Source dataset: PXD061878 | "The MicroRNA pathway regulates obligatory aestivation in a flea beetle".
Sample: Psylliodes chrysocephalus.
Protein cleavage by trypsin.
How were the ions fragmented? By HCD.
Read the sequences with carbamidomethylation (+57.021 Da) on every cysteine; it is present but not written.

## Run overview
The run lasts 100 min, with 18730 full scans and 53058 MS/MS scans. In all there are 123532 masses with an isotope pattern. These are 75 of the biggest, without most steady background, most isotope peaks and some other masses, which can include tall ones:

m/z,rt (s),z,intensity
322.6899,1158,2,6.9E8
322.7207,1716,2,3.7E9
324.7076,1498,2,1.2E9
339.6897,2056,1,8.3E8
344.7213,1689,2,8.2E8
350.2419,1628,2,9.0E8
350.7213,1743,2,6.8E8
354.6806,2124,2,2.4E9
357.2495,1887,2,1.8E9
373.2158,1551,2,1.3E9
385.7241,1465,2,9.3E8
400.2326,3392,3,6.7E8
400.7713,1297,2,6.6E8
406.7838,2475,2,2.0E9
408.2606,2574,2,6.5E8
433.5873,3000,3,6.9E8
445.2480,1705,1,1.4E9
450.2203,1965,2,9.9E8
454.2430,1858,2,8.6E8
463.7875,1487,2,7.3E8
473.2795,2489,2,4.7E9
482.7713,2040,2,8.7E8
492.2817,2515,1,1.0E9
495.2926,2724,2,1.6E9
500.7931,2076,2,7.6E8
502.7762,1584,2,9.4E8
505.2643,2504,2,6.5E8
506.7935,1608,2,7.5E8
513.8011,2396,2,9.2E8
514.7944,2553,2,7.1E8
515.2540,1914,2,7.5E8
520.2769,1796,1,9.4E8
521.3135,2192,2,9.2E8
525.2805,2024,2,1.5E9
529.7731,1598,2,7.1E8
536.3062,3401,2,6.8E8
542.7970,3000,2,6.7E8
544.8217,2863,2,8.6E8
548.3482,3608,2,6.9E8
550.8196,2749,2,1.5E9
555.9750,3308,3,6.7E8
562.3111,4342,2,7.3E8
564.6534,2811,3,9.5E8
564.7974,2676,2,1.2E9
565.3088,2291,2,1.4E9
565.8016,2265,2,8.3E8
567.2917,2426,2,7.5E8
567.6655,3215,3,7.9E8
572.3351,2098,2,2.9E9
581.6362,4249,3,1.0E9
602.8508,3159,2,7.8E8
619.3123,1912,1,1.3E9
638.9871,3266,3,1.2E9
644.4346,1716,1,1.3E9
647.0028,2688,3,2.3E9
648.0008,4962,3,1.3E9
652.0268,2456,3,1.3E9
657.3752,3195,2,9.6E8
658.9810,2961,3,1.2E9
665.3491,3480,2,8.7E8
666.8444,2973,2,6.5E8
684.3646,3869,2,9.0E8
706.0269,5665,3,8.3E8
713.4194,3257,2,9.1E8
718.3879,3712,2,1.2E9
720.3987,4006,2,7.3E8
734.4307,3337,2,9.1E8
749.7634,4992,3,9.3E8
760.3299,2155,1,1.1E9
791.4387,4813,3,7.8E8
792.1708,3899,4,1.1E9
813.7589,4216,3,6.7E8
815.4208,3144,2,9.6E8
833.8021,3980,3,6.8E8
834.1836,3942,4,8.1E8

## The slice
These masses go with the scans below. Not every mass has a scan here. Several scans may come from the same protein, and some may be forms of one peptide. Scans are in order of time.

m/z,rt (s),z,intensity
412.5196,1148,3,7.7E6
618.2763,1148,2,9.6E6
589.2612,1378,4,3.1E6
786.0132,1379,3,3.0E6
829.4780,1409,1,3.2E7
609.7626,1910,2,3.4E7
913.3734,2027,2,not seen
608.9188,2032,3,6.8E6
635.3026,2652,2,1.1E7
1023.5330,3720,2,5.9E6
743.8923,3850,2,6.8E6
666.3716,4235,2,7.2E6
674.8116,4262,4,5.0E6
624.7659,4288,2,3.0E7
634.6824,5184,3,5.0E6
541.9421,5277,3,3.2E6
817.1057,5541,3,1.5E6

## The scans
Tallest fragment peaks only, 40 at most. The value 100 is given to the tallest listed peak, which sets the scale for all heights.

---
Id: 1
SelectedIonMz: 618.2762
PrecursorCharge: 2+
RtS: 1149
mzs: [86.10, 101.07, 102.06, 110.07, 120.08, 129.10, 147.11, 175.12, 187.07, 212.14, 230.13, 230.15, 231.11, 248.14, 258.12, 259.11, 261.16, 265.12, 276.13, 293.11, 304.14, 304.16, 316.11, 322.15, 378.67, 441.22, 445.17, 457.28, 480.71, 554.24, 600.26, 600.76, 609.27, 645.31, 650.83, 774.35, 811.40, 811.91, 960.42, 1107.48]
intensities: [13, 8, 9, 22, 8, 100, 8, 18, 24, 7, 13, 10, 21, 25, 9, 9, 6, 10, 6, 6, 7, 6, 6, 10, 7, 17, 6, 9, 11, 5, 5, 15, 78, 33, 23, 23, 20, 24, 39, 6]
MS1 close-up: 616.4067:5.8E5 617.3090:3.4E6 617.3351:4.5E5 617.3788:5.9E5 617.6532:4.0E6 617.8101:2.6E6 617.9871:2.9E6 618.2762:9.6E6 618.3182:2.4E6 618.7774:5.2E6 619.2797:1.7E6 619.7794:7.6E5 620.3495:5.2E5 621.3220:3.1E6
Likeliest peptide: QFGEEGFHER
Probability correct: 0.99
Competing matches: none in contention
From: LIM zinc-binding domain-containing protein (PSYICH_LOCUS10856, A0A9P0GD05)
Peak identities:
p-H2O(2+): 609.27
y8: 960.42
y5: 645.31
a2: 248.14
internal GE: 187.07
y6: 774.35
Imm-H: 110.07
y1: 175.12
y3: 441.22
y8(2+): 480.71
Imm-E: 102.06
b2-NH3: 259.11
b2-H2O: 258.12
a1: 101.07
Imm-F: 120.08
y6-H2O(2+): 378.67
y2: 304.16
b2: 276.13
internal GEE: 316.11
b4-NH3: 445.17
y9: 1107.48
y9(2+): 554.24

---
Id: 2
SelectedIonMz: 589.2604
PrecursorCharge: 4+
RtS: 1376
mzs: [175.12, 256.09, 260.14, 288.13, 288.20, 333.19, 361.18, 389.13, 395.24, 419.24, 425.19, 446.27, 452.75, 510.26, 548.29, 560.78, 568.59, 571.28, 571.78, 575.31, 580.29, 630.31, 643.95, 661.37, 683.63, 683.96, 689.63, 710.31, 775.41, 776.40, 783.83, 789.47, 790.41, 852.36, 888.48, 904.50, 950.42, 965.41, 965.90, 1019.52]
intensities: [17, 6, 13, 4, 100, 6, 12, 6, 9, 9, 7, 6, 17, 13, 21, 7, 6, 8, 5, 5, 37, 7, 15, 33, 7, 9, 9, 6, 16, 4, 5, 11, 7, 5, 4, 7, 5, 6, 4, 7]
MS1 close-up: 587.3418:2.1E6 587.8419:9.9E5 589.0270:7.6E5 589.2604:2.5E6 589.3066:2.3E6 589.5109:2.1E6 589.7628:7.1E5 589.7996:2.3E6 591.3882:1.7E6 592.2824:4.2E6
Likeliest peptide: TWHPEHFTCAHCSQELGTR
Probability correct: 0.99
Competing matches: none in contention
From: LIM zinc-binding domain-containing protein (PSYICH_LOCUS10856, A0A9P0GD05)
Peak identities:
y1: 175.12
y16(3+): 643.95
a2: 260.14
y17(3+): 689.63
y7: 790.41
b3: 425.19
y3: 333.19
y12(2+): 710.31
y4: 446.27
y14(3+): 568.59
y16(2+): 965.41
y8: 950.42
y13(2+): 783.83
y5: 575.31
y14(2+): 852.36
b2: 288.13
Probable co-eluting peptide: GTDDKLEMIR, 2+, precursor 589.30. Ions: y2 288.20, b4 389.13, y3 419.24, y4 548.29, y5 661.37, y6 789.47, y8 1019.52

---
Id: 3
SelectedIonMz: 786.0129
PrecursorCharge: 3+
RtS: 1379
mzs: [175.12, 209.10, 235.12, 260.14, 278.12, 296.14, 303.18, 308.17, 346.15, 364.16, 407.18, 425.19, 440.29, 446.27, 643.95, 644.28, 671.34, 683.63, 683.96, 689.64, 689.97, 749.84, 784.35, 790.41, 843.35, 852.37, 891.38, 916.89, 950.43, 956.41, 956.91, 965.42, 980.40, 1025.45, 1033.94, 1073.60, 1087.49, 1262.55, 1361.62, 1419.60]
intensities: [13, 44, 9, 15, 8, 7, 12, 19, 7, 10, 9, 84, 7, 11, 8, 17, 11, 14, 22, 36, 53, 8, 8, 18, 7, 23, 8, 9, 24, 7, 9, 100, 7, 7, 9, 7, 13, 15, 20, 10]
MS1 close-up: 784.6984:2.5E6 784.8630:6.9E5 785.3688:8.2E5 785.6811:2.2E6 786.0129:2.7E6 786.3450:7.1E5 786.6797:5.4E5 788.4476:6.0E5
Likeliest peptide: TWHPEHFTCAHCSQELGTR with an M+2 precursor
Probability correct: 0.99
Competing matches: none in contention
From: LIM zinc-binding domain-containing protein (PSYICH_LOCUS10856, A0A9P0GD05)
Peak identities:
y16(2+): 965.42
b3: 425.19
y17(3+) M+1: 689.97
internal AH: 209.10
y17(3+): 689.64
y8: 950.43
y14(2+): 852.37
y7: 790.41
y16(3+) M+1: 644.28
a2: 260.14
y1: 175.12
y9: 1087.49
y4: 446.27
y12: 1419.60
internal HPE: 364.16
b3-H2O: 407.18
y16-NH3(2+): 956.91
y17(2+): 1033.94
y15(2+): 916.89
internal HP: 235.12
y16(3+): 643.95
y16-H2O(2+): 956.41
y17-NH3(2+): 1025.45
internal HPE-H2O: 346.15

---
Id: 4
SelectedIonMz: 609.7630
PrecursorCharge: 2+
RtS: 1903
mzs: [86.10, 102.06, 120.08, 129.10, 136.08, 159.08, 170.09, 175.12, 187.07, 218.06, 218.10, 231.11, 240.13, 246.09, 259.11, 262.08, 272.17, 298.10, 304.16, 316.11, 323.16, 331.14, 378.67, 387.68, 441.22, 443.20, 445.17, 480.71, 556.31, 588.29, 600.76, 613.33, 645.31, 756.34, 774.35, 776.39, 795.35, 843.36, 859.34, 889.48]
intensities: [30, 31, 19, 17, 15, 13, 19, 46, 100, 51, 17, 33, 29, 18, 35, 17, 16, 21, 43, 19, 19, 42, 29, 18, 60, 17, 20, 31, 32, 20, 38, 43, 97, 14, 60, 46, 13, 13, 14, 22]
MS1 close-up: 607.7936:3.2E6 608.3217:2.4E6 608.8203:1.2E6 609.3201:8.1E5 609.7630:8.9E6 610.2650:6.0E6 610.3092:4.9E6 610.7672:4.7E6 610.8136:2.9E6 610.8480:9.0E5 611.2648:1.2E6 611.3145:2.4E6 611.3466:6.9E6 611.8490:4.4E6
Relative to scan 1, this peptide measures about 17.03 Da lighter. The peaks in common include that scan's y1, y2, y3, y5, y6 and y8(2+). Shifted by that mass: that scan's b2 to 259.11.
Likeliest peptide: [-17.0265]-QFGEEGFHER
Probability correct: 0.99
Competing matches: none in contention
From: LIM zinc-binding domain-containing protein (PSYICH_LOCUS10856, A0A9P0GD05)
Peak identities:
internal GE: 187.07
y5: 645.31
y6: 774.35
y3: 441.22
y1: 175.12
y2: 304.16
p-H2O(2+): 600.76
b2: 259.11
a2: 231.11
Imm-E: 102.06
y8(2+): 480.71
y6-H2O(2+): 378.67
internal GEE-H2O: 298.10
y4: 588.29
b4: 445.17
Imm-F: 120.08
y5(2+): 323.16
internal GEE: 316.11
y6(2+): 387.68
y7-H2O(2+): 443.20
y6-H2O: 756.34
internal GE-CO: 159.08

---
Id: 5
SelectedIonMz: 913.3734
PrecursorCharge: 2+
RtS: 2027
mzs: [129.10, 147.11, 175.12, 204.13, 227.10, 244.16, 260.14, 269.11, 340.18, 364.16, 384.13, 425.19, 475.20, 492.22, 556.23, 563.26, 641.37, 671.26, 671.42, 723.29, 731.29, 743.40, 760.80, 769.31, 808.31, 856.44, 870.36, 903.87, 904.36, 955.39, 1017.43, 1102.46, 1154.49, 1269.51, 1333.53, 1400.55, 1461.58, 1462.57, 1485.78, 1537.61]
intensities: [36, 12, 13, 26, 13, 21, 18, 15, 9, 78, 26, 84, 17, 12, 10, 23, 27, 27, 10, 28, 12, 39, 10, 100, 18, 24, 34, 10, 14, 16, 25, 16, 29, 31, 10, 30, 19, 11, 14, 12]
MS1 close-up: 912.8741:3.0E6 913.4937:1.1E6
Likeliest peptide: TWHMDHFFCAQCGK with an M+1 precursor
Probability correct: 0.99
Competing matches: none in contention
From: LIM zinc-binding domain-containing protein (PSYICH_LOCUS10856, A0A9P0GD05)
Peak identities:
y12(2+): 769.31
b3: 425.19
y3: 364.16
y1-H2O: 129.10
y7: 870.36
y10: 1269.51
y11: 1400.55
y9: 1154.49
y6: 723.29
b5: 671.26
internal HMD: 384.13
y2: 204.13
y8: 1017.43
y5: 563.26
b11: 1461.58
a2: 260.14
b6: 808.31
y4-NH3: 475.20
b7: 955.39
b8: 1102.46
internal HM: 269.11
p-NH3(2+): 904.36
y12: 1537.61
b11(2+): 731.29
y1: 147.11
y4: 492.22
p-H2O(2+): 903.87
b10: 1333.53
b4: 556.23
y12-NH3(2+): 760.80

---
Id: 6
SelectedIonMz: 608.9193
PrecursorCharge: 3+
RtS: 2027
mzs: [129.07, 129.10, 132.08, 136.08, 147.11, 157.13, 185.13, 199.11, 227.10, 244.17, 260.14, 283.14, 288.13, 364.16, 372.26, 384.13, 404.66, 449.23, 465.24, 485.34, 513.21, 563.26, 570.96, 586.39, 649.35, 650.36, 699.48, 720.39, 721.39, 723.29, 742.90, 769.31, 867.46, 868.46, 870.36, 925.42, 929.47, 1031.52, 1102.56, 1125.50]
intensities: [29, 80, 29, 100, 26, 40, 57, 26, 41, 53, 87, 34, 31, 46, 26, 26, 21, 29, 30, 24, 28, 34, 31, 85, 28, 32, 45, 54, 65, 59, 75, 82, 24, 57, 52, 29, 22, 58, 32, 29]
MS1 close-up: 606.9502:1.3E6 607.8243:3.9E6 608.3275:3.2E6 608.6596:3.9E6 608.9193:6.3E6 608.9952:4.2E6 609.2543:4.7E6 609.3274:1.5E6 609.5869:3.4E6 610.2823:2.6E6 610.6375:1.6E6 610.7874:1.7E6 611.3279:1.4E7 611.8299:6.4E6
Likeliest peptide: TWHMDHFFCAQCGK
Probability correct: 0.99
Competing matches: none in contention
From: LIM zinc-binding domain-containing protein (PSYICH_LOCUS10856, A0A9P0GD05)
Peak identities:
a2: 260.14
y12(2+): 769.31
y1-H2O: 129.10
y6: 723.29
y7: 870.36
y3: 364.16
y5: 563.26
b2: 288.13
y12(3+): 513.21
y1: 147.11
internal HMD: 384.13
b6(2+): 404.66

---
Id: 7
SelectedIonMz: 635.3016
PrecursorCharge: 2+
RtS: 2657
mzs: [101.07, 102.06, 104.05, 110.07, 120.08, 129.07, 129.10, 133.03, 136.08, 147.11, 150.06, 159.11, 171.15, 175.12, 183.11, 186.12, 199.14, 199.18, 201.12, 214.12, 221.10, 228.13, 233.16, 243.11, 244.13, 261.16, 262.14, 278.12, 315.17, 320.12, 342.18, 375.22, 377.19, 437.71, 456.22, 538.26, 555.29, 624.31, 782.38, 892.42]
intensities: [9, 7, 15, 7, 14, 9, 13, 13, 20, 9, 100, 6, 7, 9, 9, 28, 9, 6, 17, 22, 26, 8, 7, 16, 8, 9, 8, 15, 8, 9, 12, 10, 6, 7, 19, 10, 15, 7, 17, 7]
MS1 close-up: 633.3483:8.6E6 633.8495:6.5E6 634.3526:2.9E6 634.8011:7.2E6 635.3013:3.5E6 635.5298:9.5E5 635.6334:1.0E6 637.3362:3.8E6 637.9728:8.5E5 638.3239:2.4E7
Likeliest peptide: EVEEPFTFDR with an M+1 precursor
Probability correct: 0.55
Competing matches: none in contention
From: Alpha-N-acetylglucosaminidase (PSYICH_LOCUS6745, A0A9P0GD96), if the peptide is right
Peak identities:
y7(2+): 456.22
y6: 782.38
a2: 201.12
Imm-F: 120.08
y4: 538.26
y1: 175.12
a1: 102.06

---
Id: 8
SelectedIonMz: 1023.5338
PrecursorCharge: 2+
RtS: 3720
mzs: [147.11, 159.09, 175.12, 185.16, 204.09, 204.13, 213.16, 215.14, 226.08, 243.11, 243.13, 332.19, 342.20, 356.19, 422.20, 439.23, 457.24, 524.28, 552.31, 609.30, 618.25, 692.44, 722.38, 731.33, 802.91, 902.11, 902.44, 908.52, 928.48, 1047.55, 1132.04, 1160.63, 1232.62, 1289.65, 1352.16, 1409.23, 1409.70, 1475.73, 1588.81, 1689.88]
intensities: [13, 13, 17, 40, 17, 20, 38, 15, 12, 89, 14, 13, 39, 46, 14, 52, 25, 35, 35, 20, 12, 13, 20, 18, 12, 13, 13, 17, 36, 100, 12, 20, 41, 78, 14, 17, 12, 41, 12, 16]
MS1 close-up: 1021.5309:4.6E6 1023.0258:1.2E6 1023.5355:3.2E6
Likeliest peptide: NQITLWGPNGEIINYANK with an M+1 precursor
Probability correct: 0.90
Competing matches: none in contention
From: Alpha-N-acetylglucosaminidase (PSYICH_LOCUS6745, A0A9P0GD96)
Peak identities:
b2: 243.11
y12: 1289.65
b4-H2O: 439.23
b3: 356.19
y13: 1475.73
y11: 1232.62
b5-H2O: 552.31
b4: 457.24
y5: 609.30
y6: 722.38
internal IT: 215.14
internal EI: 243.13
y3: 332.19
y1: 147.11
Imm-W: 159.09
y14: 1588.81
b2-NH3: 226.08

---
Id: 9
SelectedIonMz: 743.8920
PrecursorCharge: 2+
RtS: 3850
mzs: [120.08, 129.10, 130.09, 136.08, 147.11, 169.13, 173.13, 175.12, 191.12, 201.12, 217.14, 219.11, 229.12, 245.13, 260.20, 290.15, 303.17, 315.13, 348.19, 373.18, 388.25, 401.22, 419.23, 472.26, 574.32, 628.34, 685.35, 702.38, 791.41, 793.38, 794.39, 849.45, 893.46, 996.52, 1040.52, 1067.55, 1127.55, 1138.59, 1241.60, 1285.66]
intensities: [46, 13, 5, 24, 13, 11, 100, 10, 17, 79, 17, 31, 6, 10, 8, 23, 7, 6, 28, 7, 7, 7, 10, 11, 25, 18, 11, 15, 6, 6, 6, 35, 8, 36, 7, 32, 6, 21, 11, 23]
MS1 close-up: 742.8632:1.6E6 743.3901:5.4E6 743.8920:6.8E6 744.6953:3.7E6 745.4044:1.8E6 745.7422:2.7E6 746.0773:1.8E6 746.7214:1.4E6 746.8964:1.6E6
Likeliest peptide: unidentified

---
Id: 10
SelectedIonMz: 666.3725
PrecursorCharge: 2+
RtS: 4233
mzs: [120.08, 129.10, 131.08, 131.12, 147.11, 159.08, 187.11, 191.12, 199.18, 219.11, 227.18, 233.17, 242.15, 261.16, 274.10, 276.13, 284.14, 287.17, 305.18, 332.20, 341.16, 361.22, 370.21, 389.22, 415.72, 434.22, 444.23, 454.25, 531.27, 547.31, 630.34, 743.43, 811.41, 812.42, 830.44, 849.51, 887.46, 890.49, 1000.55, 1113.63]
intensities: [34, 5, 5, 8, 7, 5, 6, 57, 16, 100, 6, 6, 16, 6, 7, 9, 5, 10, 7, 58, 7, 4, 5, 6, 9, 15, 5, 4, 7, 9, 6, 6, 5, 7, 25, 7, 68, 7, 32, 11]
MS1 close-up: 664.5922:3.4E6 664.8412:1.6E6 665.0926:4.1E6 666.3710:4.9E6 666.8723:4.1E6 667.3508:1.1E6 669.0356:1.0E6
Likeliest peptide: AFLLGPWIESAK
Probability correct: 0.99
Competing matches: none in contention
From: Alpha-N-acetylglucosaminidase (PSYICH_LOCUS6745, A0A9P0GD96)
Peak identities:
b2: 219.11
y8: 887.46
b3: 332.20
a2: 191.12
Imm-F: 120.08
y9: 1000.55
y7: 830.44
internal LL-CO: 199.18
y4: 434.22
y10: 1113.63
y3-H2O: 287.17
y7(2+): 415.72
y5: 547.31
internal GPW: 341.16
y1: 147.11
y3: 305.18
internal LL: 227.18
internal FL: 261.16
internal FL-CO: 233.17
y1-H2O: 129.10
internal SA: 159.08
internal SA-CO: 131.08
y8(2+): 444.23
internal PW: 284.14
internal LGPW: 454.25

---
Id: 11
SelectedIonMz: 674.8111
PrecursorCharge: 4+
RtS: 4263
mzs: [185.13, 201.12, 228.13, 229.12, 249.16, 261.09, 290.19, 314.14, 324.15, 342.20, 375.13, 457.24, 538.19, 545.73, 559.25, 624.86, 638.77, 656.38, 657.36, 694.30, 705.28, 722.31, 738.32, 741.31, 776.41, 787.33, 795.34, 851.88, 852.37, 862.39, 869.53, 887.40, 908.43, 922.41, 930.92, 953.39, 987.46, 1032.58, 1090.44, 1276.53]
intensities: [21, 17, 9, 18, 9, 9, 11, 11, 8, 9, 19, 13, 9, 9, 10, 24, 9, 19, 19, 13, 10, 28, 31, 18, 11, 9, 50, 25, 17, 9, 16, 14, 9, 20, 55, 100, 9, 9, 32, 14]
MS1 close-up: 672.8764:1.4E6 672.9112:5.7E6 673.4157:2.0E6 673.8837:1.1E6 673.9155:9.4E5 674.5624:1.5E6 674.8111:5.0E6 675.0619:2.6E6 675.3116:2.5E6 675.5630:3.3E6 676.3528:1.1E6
Likeliest peptide: AIMENYISALNAQWHPDCFVCR with an M+1 precursor
Probability correct: 0.99
Competing matches: none in contention
From: LIM zinc-binding domain-containing protein (PSYICH_LOCUS10856, A0A9P0GD05)
Peak identities:
y7: 953.39
y15(2+): 930.92
y12(2+): 795.34
y8: 1090.44
y11(2+): 738.32
b6: 722.31
y13(2+): 851.88
b2: 185.13
y15-NH3(2+): 922.41
internal MEN: 375.13
y5: 741.31
internal IS: 201.12
y14(2+): 887.40
y9: 1276.53
internal NAQ: 314.14
b5: 559.25
b6-NH3: 705.28
internal MENY: 538.19
internal ME: 261.09
y8(2+): 545.73
internal LN: 228.13
y9(2+): 638.77
y16(2+): 987.46
internal WH: 324.15

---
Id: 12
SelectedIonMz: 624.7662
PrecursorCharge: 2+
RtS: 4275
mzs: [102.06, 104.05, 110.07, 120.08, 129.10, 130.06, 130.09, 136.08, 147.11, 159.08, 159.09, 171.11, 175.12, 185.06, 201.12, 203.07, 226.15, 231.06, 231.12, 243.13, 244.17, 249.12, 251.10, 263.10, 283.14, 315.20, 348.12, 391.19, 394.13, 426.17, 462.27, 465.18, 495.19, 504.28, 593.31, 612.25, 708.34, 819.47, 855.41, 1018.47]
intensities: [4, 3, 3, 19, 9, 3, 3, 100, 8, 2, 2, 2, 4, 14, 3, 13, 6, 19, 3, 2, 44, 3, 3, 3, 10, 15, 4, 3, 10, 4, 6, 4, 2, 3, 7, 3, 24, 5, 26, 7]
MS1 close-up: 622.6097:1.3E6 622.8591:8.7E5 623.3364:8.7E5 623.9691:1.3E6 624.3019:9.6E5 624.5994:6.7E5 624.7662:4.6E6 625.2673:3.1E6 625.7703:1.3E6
Likeliest peptide: DDYFDMFAPK
Probability correct: 0.99
Competing matches: none in contention
From: LIM zinc-binding domain-containing protein (PSYICH_LOCUS10856, A0A9P0GD05)
Peak identities:
Imm-Y: 136.08
y2: 244.17
y7: 855.41
y6: 708.34
Imm-F: 120.08
b2: 231.06
y3: 315.20
a2: 203.07
y1-H2O: 129.10
y1: 147.11
y5: 593.31
y8: 1018.47
y2-H2O: 226.15
y4: 462.27
internal DYF: 426.17
internal DMFA: 465.18
y1-NH3: 130.09
Imm-M: 104.05
internal FD: 263.10

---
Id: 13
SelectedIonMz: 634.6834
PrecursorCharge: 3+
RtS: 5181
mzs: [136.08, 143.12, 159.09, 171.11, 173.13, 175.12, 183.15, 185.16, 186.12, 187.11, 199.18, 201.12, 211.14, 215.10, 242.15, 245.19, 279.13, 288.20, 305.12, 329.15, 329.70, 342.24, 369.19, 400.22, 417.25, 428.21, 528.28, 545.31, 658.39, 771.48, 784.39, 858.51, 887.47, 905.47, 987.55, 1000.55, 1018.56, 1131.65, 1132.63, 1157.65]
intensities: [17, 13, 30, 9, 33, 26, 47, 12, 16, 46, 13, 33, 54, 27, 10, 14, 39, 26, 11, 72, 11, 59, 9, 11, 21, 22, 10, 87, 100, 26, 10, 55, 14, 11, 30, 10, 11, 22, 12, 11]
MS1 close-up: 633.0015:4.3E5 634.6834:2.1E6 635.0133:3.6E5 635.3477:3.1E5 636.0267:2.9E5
Likeliest peptide: VTWSSIAGLESLIQELR
Probability correct: 0.99
Competing matches: none in contention
From: AAA+ ATPase domain-containing protein (PSYICH_LOCUS6065, A0A9P0G7K1)
Peak identities:
y5: 658.39
y4: 545.31
y7: 858.51
a2: 173.13
b2: 201.12
y8: 987.55
Imm-W: 159.09
y6: 771.48
y1: 175.12
y2: 288.20
y3: 417.25
internal GL-CO: 143.12
y10: 1157.65
y3-NH3: 400.22
y5(2+): 329.70
internal IQ: 242.15
y4-NH3: 528.28
internal GL: 171.11

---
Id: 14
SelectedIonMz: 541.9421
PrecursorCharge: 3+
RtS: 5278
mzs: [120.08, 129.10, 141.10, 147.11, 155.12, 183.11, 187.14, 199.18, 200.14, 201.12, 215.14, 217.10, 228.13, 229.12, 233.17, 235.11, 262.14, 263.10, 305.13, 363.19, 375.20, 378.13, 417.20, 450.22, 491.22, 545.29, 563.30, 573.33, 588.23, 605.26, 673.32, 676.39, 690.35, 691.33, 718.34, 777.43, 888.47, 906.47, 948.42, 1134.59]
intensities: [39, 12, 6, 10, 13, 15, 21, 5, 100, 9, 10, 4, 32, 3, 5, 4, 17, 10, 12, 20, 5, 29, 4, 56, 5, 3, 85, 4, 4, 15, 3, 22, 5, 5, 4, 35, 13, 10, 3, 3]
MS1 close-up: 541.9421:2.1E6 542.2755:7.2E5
Likeliest peptide: NIFDDLETILSTDK
Probability correct: 0.99
Competing matches: none in contention
From: Alpha-N-acetylglucosaminidase (PSYICH_LOCUS6745, A0A9P0GD96)
Peak identities:
a2: 200.14
y5: 563.30
y4: 450.22
Imm-F: 120.08
y7: 777.43
b2: 228.13
internal FDD: 378.13
y6: 676.39
internal TI-CO: 187.14
y3: 363.19
y2: 262.14
internal LS-H2O: 183.11
b5: 605.26
y8-H2O: 888.47
y1-H2O: 129.10
y8: 906.47
internal TI: 215.14
y1: 147.11
internal FD: 263.10
internal LS: 201.12
internal IFDD: 491.22
b3: 375.20
a6: 690.35
y4-NH3(2+): 217.10
internal FD-CO: 235.11
b6: 718.34
internal LSTD: 417.20
b5-NH3: 588.23
b8: 948.42
internal DL: 229.12
y5-H2O: 545.29
y10: 1134.59

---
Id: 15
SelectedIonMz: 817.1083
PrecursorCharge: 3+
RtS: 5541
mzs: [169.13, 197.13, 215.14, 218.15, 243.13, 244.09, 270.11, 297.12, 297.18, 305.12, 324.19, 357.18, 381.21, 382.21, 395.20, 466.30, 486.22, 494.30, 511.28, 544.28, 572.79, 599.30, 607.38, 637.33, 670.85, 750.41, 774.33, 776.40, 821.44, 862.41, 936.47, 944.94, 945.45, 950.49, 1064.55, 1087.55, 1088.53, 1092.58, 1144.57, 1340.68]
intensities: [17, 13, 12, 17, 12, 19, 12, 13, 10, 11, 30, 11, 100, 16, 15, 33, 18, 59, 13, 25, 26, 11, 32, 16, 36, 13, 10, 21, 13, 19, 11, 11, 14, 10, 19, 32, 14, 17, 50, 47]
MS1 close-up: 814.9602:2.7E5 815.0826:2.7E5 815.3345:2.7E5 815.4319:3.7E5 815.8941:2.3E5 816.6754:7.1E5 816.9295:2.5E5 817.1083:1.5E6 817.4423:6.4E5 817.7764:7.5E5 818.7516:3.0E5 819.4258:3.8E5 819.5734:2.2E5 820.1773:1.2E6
Likeliest peptide: QIVGLILENEPVGPDVNMEAIAK
Probability correct: 0.60
Competing matches: none in contention
From: AAA+ ATPase domain-containing protein (PSYICH_LOCUS6065, A0A9P0G7K1), if the peptide is right
Peak identities:
b4-NH3: 381.21
b5-NH3: 494.30
y11: 1144.57
y13: 1340.68
y13(2+): 670.85
b6-NH3: 607.38
y10: 1087.55
b3-NH3: 324.19
y11(2+): 572.79
y10(2+): 544.28
y7: 776.40
internal EN: 244.09
internal LENE: 486.22
internal PV-CO: 169.13
y2: 218.15
internal PV: 197.13
internal LE-CO: 215.14
internal GPD: 270.11
internal LE: 243.13
internal LEN: 357.18

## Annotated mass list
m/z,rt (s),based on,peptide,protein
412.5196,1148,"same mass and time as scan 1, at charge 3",QFGEEGFHER,LIM zinc-binding domain-containing protein (A0A9P0GD05)
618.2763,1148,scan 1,QFGEEGFHER,LIM zinc-binding domain-containing protein (A0A9P0GD05)
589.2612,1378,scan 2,TWHPEHFTCAHCSQELGTR,LIM zinc-binding domain-containing protein (A0A9P0GD05)
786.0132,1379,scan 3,TWHPEHFTCAHCSQELGTR with an M+2 precursor,LIM zinc-binding domain-containing protein (A0A9P0GD05)
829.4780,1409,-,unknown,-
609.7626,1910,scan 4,[-17.0265]-QFGEEGFHER,LIM zinc-binding domain-containing protein (A0A9P0GD05)
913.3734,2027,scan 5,TWHMDHFFCAQCGK with an M+1 precursor,LIM zinc-binding domain-containing protein (A0A9P0GD05)
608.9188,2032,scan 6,TWHMDHFFCAQCGK,LIM zinc-binding domain-containing protein (A0A9P0GD05)
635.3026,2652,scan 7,EVEEPFTFDR with an M+1 precursor (uncertain),"Alpha-N-acetylglucosaminidase (A0A9P0GD96), if the peptide is right"
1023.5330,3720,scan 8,NQITLWGPNGEIINYANK with an M+1 precursor,Alpha-N-acetylglucosaminidase (A0A9P0GD96)
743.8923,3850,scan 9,unknown,-
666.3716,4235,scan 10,AFLLGPWIESAK,Alpha-N-acetylglucosaminidase (A0A9P0GD96)
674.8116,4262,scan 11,AIMENYISALNAQWHPDCFVCR with an M+1 precursor,LIM zinc-binding domain-containing protein (A0A9P0GD05)
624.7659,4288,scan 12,DDYFDMFAPK,LIM zinc-binding domain-containing protein (A0A9P0GD05)
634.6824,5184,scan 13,VTWSSIAGLESLIQELR,AAA+ ATPase domain-containing protein (A0A9P0G7K1)
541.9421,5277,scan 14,NIFDDLETILSTDK,Alpha-N-acetylglucosaminidase (A0A9P0GD96)
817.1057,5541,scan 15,QIVGLILENEPVGPDVNMEAIAK (uncertain),"AAA+ ATPase domain-containing protein (A0A9P0G7K1), if the peptide is right"

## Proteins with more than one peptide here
- Scans 1, 2, 3, 4, 5, 6, 11 and 12: 5 peptides of LIM zinc-binding domain-containing protein (PSYICH_LOCUS10856, A0A9P0GD05). These scans cover residues 40-58, 99-122, 130-139 and 146-167 of its 255 residues.
- Scans 8, 10 and 14: 3 peptides of Alpha-N-acetylglucosaminidase (PSYICH_LOCUS6745, A0A9P0GD96). These scans cover residues 604-629 and 647-664 of its 769 residues. Scan 7 may belong here too.